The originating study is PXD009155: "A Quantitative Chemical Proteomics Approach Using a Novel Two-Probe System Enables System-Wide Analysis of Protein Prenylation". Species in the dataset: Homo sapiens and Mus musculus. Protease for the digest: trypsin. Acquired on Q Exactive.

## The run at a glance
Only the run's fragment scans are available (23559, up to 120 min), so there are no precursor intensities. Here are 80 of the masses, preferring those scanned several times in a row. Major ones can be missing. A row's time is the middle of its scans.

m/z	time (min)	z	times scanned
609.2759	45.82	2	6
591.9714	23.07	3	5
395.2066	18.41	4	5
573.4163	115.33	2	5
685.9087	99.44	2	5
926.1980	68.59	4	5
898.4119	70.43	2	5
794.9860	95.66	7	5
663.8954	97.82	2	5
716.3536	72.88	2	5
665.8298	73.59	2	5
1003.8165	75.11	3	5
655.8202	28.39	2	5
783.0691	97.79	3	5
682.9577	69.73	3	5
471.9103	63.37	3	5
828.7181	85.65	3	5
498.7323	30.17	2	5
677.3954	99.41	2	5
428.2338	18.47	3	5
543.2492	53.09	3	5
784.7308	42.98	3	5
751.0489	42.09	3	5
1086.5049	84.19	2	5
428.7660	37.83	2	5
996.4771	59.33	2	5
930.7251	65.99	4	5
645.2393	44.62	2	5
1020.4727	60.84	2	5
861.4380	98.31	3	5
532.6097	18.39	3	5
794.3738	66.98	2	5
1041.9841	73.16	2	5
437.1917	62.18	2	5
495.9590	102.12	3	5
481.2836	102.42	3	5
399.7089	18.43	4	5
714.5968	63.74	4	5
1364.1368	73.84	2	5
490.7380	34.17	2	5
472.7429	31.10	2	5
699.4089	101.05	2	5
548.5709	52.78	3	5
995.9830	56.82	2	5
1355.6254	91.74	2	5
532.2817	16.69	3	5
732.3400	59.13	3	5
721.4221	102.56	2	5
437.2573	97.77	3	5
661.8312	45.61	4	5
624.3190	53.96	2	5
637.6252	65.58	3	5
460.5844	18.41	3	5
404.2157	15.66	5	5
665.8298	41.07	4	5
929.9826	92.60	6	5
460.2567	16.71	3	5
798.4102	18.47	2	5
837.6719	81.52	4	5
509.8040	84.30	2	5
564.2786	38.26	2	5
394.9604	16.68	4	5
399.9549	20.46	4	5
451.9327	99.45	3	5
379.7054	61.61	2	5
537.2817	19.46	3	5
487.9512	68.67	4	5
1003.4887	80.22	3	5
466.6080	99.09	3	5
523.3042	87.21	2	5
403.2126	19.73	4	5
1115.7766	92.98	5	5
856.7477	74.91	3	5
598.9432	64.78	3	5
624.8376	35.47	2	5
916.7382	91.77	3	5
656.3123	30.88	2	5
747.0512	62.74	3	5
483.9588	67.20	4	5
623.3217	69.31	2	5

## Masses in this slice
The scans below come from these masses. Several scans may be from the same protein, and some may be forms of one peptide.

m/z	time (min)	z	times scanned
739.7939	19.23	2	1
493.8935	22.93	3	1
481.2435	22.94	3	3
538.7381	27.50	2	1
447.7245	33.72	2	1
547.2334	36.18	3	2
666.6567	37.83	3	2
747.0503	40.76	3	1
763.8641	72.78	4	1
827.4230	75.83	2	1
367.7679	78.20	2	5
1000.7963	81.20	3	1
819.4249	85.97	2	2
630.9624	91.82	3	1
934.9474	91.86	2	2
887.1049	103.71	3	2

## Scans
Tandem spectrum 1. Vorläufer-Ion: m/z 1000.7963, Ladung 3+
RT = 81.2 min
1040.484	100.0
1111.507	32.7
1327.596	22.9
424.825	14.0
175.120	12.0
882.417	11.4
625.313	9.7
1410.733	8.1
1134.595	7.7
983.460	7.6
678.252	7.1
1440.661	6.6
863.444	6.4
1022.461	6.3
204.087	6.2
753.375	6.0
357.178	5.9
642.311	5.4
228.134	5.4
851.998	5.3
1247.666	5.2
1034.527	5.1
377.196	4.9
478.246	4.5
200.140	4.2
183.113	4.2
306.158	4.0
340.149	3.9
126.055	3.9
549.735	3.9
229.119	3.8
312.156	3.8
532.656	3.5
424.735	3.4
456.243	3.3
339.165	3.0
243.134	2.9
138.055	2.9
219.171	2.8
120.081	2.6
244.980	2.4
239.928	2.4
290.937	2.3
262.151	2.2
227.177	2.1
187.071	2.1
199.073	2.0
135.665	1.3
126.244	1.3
Proposed sequence: QVEVDAQQC(cam)M(ox)LEILDTAGTEQFTAMR
Posterior probability: 0.99
Alternatives: -
Explained peaks: 120.08 = Imm-F, 175.12 = y1, 187.07 = int. DA, 200.14 = a2, 227.18 = int. IL, 228.13 = b2, 229.12 = int. VE, 243.13 = int. LE, 306.16 = y2, 339.17 = b3-H2O, 340.15 = b3-NH3, 357.18 = b3, 377.20 = y3, 456.24 = b4, 478.25 = y4, 625.31 = y5, 642.31 = b6, 753.38 = y6, 882.42 = y7, 983.46 = y8, 1022.46 = y9-H2O, 1040.48 = y9, 1111.51 = y10, 1327.60 = y12, 1440.66 = y13

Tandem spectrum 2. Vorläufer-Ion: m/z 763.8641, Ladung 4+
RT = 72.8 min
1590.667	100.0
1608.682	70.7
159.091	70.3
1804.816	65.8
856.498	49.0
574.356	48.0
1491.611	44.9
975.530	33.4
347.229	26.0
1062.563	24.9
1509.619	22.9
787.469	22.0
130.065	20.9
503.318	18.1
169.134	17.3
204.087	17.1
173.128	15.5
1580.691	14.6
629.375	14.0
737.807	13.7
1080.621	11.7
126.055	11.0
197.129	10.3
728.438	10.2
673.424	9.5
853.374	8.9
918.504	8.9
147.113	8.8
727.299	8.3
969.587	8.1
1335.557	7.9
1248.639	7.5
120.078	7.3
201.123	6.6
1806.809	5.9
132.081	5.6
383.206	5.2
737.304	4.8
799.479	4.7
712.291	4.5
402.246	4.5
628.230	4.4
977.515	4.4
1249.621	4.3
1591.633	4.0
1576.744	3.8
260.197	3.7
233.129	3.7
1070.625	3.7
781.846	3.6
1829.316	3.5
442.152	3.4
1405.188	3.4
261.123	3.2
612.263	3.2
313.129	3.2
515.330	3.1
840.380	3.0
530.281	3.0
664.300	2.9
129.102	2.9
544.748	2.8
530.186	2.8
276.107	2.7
Proposed sequence: SC(cam)HGWVLGEHGDSSVPVWSGMNVAGVSLK
Posterior probability: 0.99
Alternatives: -
Explained peaks: 129.10 = y1-H2O, 147.11 = y1, 159.09 = Imm-W, 169.13 = int. VP-CO, 173.13 = int. SL-CO, 197.13 = int. VP, 201.12 = int. SL, 260.20 = y2, 347.23 = y3, 383.21 = int. PVW, 442.15 = b4, 503.32 = y5, 574.36 = y6, 628.23 = b5, 664.30 = b18+++, 673.42 = y7, 727.30 = b6, 787.47 = y8, 840.38 = b7, 853.37 = b16++, 918.50 = y9, 975.53 = y10, 1062.56 = y11, 1248.64 = y12, 1335.56 = b12, 1491.61 = b14-H2O, 1509.62 = b14, 1580.69 = a15, 1590.67 = b15-H2O, 1608.68 = b15, 1804.82 = b17

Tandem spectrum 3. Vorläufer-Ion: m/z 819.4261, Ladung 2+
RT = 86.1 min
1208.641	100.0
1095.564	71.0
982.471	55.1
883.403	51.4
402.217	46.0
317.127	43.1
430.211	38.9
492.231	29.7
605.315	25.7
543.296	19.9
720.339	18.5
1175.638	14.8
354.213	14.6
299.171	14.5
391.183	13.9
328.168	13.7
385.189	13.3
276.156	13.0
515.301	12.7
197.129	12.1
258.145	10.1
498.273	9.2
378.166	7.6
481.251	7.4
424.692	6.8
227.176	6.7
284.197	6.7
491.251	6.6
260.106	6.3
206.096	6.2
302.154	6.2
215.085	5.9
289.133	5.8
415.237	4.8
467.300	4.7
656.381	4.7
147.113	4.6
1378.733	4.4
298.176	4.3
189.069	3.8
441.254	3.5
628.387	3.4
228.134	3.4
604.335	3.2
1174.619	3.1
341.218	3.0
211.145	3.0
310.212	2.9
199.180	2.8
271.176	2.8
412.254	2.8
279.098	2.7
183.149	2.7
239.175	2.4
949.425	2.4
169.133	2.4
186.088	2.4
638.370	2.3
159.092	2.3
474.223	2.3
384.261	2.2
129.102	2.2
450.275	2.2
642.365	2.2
Proposed sequence: GAMGIILVYDITDEK
Posterior probability: 0.99
Alternatives: -
Explained peaks: 129.10 = y1-H2O, 147.11 = y1, 189.07 = int. MG, 199.18 = int. II-CO, 227.18 = int. II, 258.15 = y2-H2O, 260.11 = b3, 276.16 = y2, 279.10 = int. YD, 284.20 = int. GII, 289.13 = a4, 302.15 = int. MGI, 317.13 = b4, 378.17 = int. VYD, 391.18 = y3, 402.22 = a5, 415.24 = int. MGII, 430.21 = b5, 474.22 = y4-H2O, 491.25 = int. LVYD, 492.23 = y4, 515.30 = a6, 543.30 = b6, 605.32 = y5, 628.39 = a7, 638.37 = b7-H2O, 656.38 = b7, 720.34 = y6, 883.40 = y7, 982.47 = y8, 1095.56 = y9, 1208.64 = y10, 1378.73 = y12

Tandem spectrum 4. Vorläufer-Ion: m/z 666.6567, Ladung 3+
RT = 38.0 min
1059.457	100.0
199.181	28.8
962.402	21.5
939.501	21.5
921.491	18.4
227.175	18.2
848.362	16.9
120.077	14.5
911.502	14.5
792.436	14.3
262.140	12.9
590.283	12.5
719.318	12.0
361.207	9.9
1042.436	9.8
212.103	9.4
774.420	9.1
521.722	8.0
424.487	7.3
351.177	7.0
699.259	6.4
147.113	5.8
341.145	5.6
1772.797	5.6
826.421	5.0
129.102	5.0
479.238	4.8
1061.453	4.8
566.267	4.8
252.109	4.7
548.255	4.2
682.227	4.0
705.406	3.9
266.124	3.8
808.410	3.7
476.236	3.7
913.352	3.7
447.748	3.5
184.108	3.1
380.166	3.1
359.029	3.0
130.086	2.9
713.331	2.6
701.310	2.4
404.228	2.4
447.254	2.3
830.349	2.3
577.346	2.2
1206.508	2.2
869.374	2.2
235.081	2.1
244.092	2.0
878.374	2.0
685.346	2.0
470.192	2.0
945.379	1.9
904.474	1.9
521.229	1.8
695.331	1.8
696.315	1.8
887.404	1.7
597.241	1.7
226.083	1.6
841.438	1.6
Proposed sequence: ILVNHQSFPNEENDVDK
Posterior probability: 0.99
Alternatives: -
Explained peaks: 129.10 = y1-H2O, 130.09 = y1-NH3, 147.11 = y1, 184.11 = int. PN-CO, 199.18 = a2, 212.10 = int. PN, 226.08 = int. NE-H2O, 227.18 = b2, 244.09 = int. NE, 252.11 = int. NH, 262.14 = y2, 266.12 = int. HQ, 341.15 = int. PNE, 351.18 = int. VNH, 361.21 = y3, 380.17 = int. NHQ, 476.24 = y4, 479.24 = int. VNHQ, 521.23 = y9-H2O++, 521.72 = y9-NH3++, 577.35 = b5, 590.28 = y5, 699.26 = int. PNEEND, 701.31 = y6-H2O, 705.41 = b6, 719.32 = y6, 774.42 = b7-H2O, 792.44 = b7, 830.35 = y7-H2O, 848.36 = y7, 921.49 = b8-H2O, 939.50 = b8, 945.38 = y8-NH3, 962.40 = y8, 1042.44 = y9-NH3, 1059.46 = y9

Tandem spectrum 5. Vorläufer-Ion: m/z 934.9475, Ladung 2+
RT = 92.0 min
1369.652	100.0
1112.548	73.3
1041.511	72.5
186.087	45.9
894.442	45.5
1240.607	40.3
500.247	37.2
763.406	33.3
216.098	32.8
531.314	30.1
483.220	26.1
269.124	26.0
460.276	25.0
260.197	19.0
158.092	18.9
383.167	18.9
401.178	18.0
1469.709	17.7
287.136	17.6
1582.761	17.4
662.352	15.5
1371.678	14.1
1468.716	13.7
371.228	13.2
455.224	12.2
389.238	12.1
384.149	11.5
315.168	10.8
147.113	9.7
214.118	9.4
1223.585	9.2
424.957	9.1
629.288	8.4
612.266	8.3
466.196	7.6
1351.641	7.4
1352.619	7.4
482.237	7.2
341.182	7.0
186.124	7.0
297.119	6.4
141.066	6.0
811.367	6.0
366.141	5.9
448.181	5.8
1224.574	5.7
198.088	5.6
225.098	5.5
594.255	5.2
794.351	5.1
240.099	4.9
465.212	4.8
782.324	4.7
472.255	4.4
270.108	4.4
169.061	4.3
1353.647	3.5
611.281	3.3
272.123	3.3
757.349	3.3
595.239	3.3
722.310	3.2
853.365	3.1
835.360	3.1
Proposed sequence: NATNVEQAFMTMAAEIK
Posterior probability: 0.99
Alternatives: -
Explained peaks: 147.11 = y1, 158.09 = a2, 169.06 = b2-NH3, 186.09 = b2, 186.12 = int. NV-CO, 198.09 = int. TN-H2O, 214.12 = int. NV, 216.10 = int. TN, 260.20 = y2, 269.12 = b3-H2O, 270.11 = b3-NH3, 272.12 = int. AAE, 287.14 = b3, 315.17 = int. TNV, 371.23 = y3-H2O, 383.17 = b4-H2O, 384.15 = b4-NH3, 389.24 = y3, 401.18 = b4, 460.28 = y4, 472.26 = a5, 482.24 = b5-H2O, 483.22 = b5-NH3, 500.25 = b5, 531.31 = y5, 611.28 = b6-H2O, 612.27 = b6-NH3, 629.29 = b6, 662.35 = y6, 757.35 = b7, 763.41 = y7, 894.44 = y8, 1041.51 = y9, 1112.55 = y10, 1223.59 = y11-NH3, 1240.61 = y11, 1351.64 = y12-H2O, 1352.62 = y12-NH3, 1369.65 = y12, 1468.72 = y13, 1469.71 = y13 M+1, 1582.76 = y14

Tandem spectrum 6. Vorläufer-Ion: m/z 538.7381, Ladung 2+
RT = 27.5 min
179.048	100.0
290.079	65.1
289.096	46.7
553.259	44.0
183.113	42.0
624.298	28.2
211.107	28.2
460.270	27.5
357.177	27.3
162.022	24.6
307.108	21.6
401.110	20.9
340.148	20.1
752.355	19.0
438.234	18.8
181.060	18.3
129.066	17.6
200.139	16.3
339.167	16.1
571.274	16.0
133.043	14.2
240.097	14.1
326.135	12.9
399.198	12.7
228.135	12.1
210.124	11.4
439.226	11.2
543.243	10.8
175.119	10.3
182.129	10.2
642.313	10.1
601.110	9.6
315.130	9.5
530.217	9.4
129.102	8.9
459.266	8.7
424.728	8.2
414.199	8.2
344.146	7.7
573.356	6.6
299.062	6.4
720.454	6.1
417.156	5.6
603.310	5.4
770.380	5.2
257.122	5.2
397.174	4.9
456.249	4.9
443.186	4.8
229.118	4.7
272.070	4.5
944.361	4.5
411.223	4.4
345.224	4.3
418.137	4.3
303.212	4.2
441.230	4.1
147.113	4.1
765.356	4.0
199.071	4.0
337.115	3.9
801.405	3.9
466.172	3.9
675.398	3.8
Compared with scan 1, this peptide measures about 1923.91 Da lighter. Shared peaks include that scan's b2, b3, b4 and b6.
Proposed sequence: QVEVDAQQC(cam)
Posterior probability: 0.99
Alternatives: -
Explained peaks: 133.04 = Imm-C(cam), 179.05 = y1, 200.14 = a2, 210.12 = b2-H2O, 211.11 = b2-NH3, 228.14 = b2, 229.12 = int. VE, 289.10 = y2-H2O, 290.08 = y2-NH3, 307.11 = y2, 315.13 = int. DAQ, 326.14 = int. EVD-H2O, 339.17 = b3-H2O, 340.15 = b3-NH3, 344.15 = int. EVD, 357.18 = b3, 414.20 = int. VDAQ, 417.16 = y3-H2O, 418.14 = y3-NH3, 438.23 = b4-H2O, 456.25 = b4, 553.26 = b5-H2O, 571.27 = b5, 624.30 = b6-H2O, 642.31 = b6, 752.36 = b7-H2O

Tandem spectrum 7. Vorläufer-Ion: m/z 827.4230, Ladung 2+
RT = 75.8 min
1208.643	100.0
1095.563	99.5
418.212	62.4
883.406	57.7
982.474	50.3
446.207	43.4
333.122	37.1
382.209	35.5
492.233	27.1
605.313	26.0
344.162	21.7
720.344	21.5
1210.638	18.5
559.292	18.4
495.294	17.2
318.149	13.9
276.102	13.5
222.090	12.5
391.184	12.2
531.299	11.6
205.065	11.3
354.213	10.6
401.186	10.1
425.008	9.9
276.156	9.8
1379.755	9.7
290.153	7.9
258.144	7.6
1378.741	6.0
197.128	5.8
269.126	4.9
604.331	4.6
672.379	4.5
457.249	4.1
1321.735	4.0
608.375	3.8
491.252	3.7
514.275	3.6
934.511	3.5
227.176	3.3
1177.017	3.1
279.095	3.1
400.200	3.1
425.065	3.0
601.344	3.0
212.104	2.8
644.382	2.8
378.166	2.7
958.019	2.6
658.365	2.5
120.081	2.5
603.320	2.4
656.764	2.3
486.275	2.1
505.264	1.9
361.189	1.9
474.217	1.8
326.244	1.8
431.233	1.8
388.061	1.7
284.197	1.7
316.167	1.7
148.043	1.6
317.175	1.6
Compared with scan 3, the neutral mass is about 15.99 Da heavier. Shared peaks include that scan's y4, y5, y6, y7, y8, y9, y10 and y12. Moved by the same mass: scan 3's b3 to 276.10, b4 to 333.12, b5 to 446.21, b6 to 559.29, b7 to 672.38.
Proposed sequence: GAM(ox)GIILVYDITDEK
Posterior probability: 0.99
Alternatives: -
Explained peaks: 205.07 = int. M(ox)G, 212.10 = b3-CH4SO, 227.18 = int. II, 258.14 = y2-H2O, 269.13 = b4-CH4SO, 276.10 = b3, 276.16 = y2, 284.20 = int. GII, 318.15 = int. M(ox)GI, 326.24 = int. ILV, 333.12 = b4, 378.17 = int. VYD, 382.21 = b5-CH4SO, 391.18 = y3, 418.21 = a5, 431.23 = int. M(ox)GII, 446.21 = b5, 474.22 = y4-H2O, 491.25 = int. LVYD, 492.23 = y4, 495.29 = b6-CH4SO, 531.30 = a6, 559.29 = b6, 605.31 = y5, 608.38 = b7-CH4SO, 644.38 = a7, 672.38 = b7, 720.34 = y6, 883.41 = y7, 934.51 = b9, 982.47 = y8, 1095.56 = y9, 1208.64 = y10, 1321.74 = y11, 1378.74 = y12, 1379.76 = y12 M+1

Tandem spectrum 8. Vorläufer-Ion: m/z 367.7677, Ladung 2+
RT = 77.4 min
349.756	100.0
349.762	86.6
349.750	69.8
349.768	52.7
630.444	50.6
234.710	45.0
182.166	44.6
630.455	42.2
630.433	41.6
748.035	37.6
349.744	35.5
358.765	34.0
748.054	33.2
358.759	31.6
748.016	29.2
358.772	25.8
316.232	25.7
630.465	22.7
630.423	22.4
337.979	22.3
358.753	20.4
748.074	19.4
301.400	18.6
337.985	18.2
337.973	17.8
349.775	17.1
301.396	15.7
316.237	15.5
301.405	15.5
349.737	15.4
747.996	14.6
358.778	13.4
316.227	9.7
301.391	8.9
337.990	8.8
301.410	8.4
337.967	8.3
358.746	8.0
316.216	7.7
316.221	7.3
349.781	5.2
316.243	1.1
Proposed sequence: not identified

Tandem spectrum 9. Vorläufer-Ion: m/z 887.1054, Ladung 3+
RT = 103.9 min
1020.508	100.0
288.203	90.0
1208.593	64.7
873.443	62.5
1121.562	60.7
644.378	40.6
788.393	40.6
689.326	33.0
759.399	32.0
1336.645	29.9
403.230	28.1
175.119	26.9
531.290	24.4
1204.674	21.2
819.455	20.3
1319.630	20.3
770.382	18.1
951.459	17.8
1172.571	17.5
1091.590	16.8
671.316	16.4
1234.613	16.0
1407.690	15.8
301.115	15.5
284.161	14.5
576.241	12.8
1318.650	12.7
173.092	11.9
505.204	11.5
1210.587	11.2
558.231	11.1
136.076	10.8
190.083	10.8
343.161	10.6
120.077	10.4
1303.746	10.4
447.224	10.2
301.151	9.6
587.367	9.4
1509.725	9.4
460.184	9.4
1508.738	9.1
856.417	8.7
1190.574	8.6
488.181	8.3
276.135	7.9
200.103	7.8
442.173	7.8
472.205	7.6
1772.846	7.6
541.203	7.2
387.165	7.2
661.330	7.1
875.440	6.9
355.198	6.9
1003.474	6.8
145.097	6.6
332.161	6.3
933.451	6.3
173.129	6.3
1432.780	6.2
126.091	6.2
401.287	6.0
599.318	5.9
Proposed sequence: N(deam)GQGFALVYSITAQSTFNDLQDLR
Posterior probability: 0.98
Alternatives: -
Explained peaks: 136.08 = Imm-Y, 145.10 = int. TA-CO, 173.09 = int. TA, 175.12 = y1, 200.10 = int. AQ, 276.14 = int. GFA, 288.20 = y2, 301.12 = b3, 301.15 = int. TAQ, 343.16 = int. NDL, 403.23 = y3, 472.21 = int. DLQD, 488.18 = b5-NH3, 505.20 = b5, 531.29 = y4, 558.23 = b6-H2O, 576.24 = b6, 644.38 = y5, 661.33 = a7, 671.32 = b7-H2O, 689.33 = b7, 759.40 = y6, 770.38 = b8-H2O, 788.39 = b8, 856.42 = y7-NH3, 873.44 = y7, 933.45 = b9-H2O, 951.46 = b9, 1020.51 = y8, 1121.56 = y9, 1190.57 = y10-H2O, 1208.59 = y10, 1234.61 = b12-H2O, 1318.65 = y11-H2O, 1319.63 = y11-NH3, 1336.65 = y11, 1407.69 = y12, 1508.74 = y13

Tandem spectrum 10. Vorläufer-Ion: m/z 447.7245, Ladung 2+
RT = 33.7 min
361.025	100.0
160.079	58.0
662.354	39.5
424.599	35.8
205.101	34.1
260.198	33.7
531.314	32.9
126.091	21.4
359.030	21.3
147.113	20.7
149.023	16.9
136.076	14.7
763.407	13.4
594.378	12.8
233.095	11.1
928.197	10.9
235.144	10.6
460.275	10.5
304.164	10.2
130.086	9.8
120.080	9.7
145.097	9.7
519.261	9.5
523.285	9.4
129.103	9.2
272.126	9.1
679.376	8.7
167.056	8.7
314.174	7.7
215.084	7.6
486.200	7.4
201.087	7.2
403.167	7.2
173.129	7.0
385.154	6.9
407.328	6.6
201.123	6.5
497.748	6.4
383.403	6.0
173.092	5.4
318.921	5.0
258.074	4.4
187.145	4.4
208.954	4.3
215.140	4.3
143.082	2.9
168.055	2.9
Compared with scan 5, the neutral mass is about 974.45 Da lighter. Shared peaks include scan 5's y1, y2, y4, y5, y6 and y7.
Proposed sequence: MTMAAEIK
Posterior probability: 0.99
Alternatives: -
Explained peaks: 129.10 = y1-H2O, 130.09 = y1-NH3, 147.11 = y1, 205.10 = a2, 215.08 = b2-H2O, 233.10 = b2, 260.20 = y2, 272.13 = int. AAE, 314.17 = int. AEI, 403.17 = int. MAAE, 460.28 = y4, 531.31 = y5, 662.35 = y6, 763.41 = y7

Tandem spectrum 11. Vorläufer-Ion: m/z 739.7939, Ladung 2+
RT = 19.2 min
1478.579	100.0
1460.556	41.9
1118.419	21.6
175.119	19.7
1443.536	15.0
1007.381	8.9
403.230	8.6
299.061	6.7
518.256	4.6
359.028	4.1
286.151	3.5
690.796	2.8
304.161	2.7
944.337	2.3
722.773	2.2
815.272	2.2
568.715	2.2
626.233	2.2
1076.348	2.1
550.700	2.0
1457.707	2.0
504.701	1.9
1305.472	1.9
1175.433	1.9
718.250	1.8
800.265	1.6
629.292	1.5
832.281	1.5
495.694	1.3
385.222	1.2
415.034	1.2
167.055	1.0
Proposed sequence: none found

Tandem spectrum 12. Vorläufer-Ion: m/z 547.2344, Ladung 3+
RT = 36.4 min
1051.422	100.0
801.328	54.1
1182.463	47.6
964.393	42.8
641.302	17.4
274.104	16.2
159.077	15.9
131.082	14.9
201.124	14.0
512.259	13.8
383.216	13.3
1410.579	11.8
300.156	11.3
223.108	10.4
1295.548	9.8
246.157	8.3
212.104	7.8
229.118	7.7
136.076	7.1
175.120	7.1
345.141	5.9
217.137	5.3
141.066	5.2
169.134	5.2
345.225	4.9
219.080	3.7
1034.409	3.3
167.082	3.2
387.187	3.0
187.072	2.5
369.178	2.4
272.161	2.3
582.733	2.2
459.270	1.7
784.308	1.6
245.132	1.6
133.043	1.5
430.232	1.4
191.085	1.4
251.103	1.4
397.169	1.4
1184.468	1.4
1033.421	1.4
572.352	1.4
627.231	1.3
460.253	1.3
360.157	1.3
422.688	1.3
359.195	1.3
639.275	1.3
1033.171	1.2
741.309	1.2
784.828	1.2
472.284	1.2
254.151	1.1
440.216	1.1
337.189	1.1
Proposed sequence: ASADLMSYC(cam)EEHAR
Posterior probability: 0.99
Alternatives: -
Explained peaks: 131.08 = a2, 133.04 = Imm-C(cam), 136.08 = Imm-Y, 141.07 = b2-H2O, 159.08 = b2, 175.12 = y1, 187.07 = int. AD, 191.09 = int. MS-CO, 201.12 = int. DL-CO, 212.10 = b3-H2O, 217.14 = int. LM-CO, 219.08 = int. MS, 223.11 = int. SY-CO, 229.12 = int. DL, 245.13 = int. LM, 246.16 = y2, 251.10 = int. SY, 274.10 = int. SAD, 300.16 = int. ADL, 345.14 = b4, 360.16 = int. DLM, 383.22 = y3, 387.19 = int. SADL, 440.22 = b5-H2O, 512.26 = y4, 582.73 = y9-H2O++, 639.28 = y10-H2O++, 641.30 = y5, 741.31 = y12++, 784.31 = y6-NH3, 784.83 = y13++, 801.33 = y6, 964.39 = y7, 1033.42 = y8-H2O, 1034.41 = y8-NH3, 1051.42 = y8, 1182.46 = y9, 1295.55 = y10, 1410.58 = y11

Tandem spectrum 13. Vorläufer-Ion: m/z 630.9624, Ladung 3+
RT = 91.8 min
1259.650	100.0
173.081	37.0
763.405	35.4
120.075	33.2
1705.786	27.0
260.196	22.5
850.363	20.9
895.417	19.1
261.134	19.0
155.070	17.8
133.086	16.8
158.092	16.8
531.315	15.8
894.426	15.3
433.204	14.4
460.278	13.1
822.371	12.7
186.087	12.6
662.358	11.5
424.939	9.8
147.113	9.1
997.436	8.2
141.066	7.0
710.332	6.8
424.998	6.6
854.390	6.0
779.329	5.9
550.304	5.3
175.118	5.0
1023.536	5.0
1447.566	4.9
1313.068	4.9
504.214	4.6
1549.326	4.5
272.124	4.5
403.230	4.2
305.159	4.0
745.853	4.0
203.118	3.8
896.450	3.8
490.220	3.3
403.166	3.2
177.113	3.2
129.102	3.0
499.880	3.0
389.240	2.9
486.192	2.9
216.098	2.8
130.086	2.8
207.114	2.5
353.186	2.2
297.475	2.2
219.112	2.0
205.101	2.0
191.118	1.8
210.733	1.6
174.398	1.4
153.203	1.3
Relative to scan 5, the neutral mass is about 21.98 Da heavier. The peaks in common include that scan's b2, y1, y2, y3, y4, y5, y6 and y7. Shifted by that mass: scan 5's b7 to 779.33.
Proposed sequence: NATNVEQAFMTMAAEIK + a sodium ion in place of a proton (+21.982 Da) (site open)
Posterior probability: 0.90
Alternatives: -
Explained peaks: 129.10 = y1-H2O, 130.09 = y1-NH3, 147.11 = y1, 158.09 = a2, 186.09 = b2, 260.20 = y2, 272.12 = int. AAE, 389.24 = y3, 403.17 = int. MAAE, 460.28 = y4, 531.32 = y5, 662.36 = y6, 745.85 = y13++, 763.41 = y7, 779.33 = b7, 822.37 = a8, 850.36 = b8, 997.44 = b9, 1705.79 = y15

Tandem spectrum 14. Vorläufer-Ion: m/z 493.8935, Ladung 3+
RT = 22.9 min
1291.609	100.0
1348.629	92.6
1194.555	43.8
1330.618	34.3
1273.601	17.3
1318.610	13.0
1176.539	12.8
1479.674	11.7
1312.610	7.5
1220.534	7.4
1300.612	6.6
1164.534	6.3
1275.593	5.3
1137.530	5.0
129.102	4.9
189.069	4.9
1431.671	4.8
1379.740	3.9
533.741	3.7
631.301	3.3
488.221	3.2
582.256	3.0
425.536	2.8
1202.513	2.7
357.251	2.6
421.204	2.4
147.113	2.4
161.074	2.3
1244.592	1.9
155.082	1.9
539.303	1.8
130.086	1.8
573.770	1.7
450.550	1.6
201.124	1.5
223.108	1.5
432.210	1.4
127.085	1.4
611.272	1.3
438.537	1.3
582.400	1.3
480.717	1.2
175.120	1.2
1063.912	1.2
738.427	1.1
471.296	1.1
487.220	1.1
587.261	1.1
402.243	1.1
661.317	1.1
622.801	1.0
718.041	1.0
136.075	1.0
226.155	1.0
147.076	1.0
Proposed sequence: MGPGAASGGERPNLK and a calcium ion in place of two protons (+37.947 Da), position not fixed by the fragments
Posterior probability: 0.90
Alternatives: -
Explained peaks: 127.09 = int. GP-CO, 129.10 = y1-H2O, 130.09 = y1-NH3, 147.11 = y1, 155.08 = int. GP, 161.07 = a2, 189.07 = b2, 471.30 = y4, 488.22 = p-NH3+++, 1137.53 = y11, 1176.54 = y12-H2O, 1194.56 = y12, 1273.60 = y13-H2O, 1291.61 = y13, 1330.62 = y14-H2O, 1348.63 = y14, 1479.67 = p

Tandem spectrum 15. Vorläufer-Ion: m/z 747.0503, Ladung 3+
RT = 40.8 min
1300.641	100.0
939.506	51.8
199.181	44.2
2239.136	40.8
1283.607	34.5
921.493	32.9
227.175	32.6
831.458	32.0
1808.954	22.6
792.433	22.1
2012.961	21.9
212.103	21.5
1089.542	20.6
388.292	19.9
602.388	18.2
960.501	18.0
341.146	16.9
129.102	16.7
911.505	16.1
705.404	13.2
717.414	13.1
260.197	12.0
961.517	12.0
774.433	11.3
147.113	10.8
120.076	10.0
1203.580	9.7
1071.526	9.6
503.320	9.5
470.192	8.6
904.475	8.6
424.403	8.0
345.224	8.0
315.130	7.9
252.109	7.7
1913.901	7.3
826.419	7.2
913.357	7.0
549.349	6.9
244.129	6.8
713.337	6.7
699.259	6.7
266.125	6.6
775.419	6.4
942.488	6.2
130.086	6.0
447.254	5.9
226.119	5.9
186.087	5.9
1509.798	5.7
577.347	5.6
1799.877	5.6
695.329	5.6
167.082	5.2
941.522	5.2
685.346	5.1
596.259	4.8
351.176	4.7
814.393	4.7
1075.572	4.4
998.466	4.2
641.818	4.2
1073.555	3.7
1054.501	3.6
Relative to scan 4, the neutral mass is about 241.18 Da heavier. The peaks in common include scan 4's b2, b5, b6, b7, b8 and y1. Moved by the same mass: that scan's y2 to 503.32 (y4 here), y3 to 602.39 (y5 here), y4 to 717.41 (y6 here), y5 to 831.46 (y7 here), y6 to 960.50 (y8 here).
Proposed sequence: ILVNHQSFPNEENDVDKIK
Posterior probability: 0.99
Alternatives: -
Explained peaks: 129.10 = y1-H2O, 130.09 = y1-NH3, 147.11 = y1, 199.18 = a2, 212.10 = int. PN, 227.18 = b2, 244.13 = int. DK, 252.11 = int. NH, 260.20 = y2, 266.13 = int. HQ, 341.15 = int. PNE, 351.18 = int. VNH, 388.29 = y3, 470.19 = int. PNEE, 503.32 = y4, 549.35 = a5, 577.35 = b5, 602.39 = y5, 641.82 = y11-H2O++, 699.26 = int. PNEEND, 705.40 = b6, 717.41 = y6, 774.43 = b7-H2O, 792.43 = b7, 831.46 = y7, 911.51 = a8, 921.49 = b8-H2O, 939.51 = b8, 942.49 = y8-H2O, 960.50 = y8, 998.47 = y17-NH3++, 1071.53 = y9-H2O, 1089.54 = y9, 1203.58 = y10, 1283.61 = y11-NH3, 1300.64 = y11, 1913.90 = y16, 2012.96 = y17, 2239.14 = p

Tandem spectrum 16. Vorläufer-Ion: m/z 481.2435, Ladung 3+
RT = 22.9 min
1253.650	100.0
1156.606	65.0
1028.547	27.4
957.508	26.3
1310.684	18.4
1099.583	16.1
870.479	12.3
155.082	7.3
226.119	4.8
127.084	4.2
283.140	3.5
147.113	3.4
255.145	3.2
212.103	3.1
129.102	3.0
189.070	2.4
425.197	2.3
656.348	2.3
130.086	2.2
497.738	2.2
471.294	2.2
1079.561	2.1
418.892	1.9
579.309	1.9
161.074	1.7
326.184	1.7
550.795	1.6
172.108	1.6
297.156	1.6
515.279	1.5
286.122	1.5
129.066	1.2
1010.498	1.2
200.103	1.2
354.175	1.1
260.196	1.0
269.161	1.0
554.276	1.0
Compared with scan 14, the neutral mass is about 37.95 Da lighter. Shared peaks include scan 14's b2, y1 and y4. Moved by the same mass: that scan's y11 to 1099.58, y12 to 1156.61, y13 to 1253.65, y14 to 1310.68.
Proposed sequence: MGPGAASGGERPNLK
Posterior probability: 0.99
Alternatives: -
Explained peaks: 129.07 = int. GA, 129.10 = y1-H2O, 130.09 = y1-NH3, 147.11 = y1, 155.08 = int. GP, 161.07 = a2, 189.07 = b2, 200.10 = int. GAA, 212.10 = int. PN, 226.12 = int. PGA, 260.20 = y2, 283.14 = int. GPGA, 286.12 = b3, 297.16 = int. PGAA, 471.29 = y4, 870.48 = y8, 957.51 = y9, 1028.55 = y10, 1099.58 = y11, 1156.61 = y12, 1253.65 = y13, 1310.68 = y14

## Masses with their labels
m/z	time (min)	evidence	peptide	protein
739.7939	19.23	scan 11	unknown	-
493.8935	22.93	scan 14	MGPGAASGGERPNLK plus a calcium ion in place of two protons (+37.947 Da), site not determined	RAB1B (or a close relative)
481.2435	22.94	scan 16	MGPGAASGGERPNLK	RAB1B (or a close relative)
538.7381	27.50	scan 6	QVEVDAQQC(cam)	RAP1B (or a close relative)
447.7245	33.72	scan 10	MTMAAEIK	RAB1B (or a close relative)
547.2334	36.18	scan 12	ASADLMSYC(cam)EEHAR	GNG12
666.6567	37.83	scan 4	ILVNHQSFPNEENDVDK	RAB32
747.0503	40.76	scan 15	ILVNHQSFPNEENDVDKIK	RAB32
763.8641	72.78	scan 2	SC(cam)HGWVLGEHGDSSVPVWSGMNVAGVSLK	LDHA
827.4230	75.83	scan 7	GAM(ox)GIILVYDITDEK	RAB13
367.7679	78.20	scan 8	unknown	-
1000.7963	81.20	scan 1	QVEVDAQQC(cam)M(ox)LEILDTAGTEQFTAMR	RAP1B (or a close relative)
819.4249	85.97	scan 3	GAMGIILVYDITDEK	RAB13
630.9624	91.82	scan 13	NATNVEQAFMTMAAEIK with a sodium ion in place of a proton (+21.982 Da) (unlocalised)	RAB1B (or a close relative)
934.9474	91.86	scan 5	NATNVEQAFMTMAAEIK	RAB1B (or a close relative)
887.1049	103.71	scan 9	N(deam)GQGFALVYSITAQSTFNDLQDLR	RAP1B (or a close relative)

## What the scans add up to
- Scans 1, 6 and 9: 3 peptides of Ras-related protein Rap-1b (RAP1B, P61224). These scans cover residues 43-68 and 74-97 of its 184 residues. Each could also come from a close relative.
- Scans 4 and 15: 2 peptides of Ras-related protein Rab-32 (RAB32, Q13637). These scans cover residues 192-210 of its 225 residues.
- Scans 5, 10, 13, 14 and 16: 3 peptides of Ras-related protein Rab-1B (RAB1B, Q9H0U4). These scans cover residues 154-170 and 173-187 of its 201 residues. Each could also come from a close relative.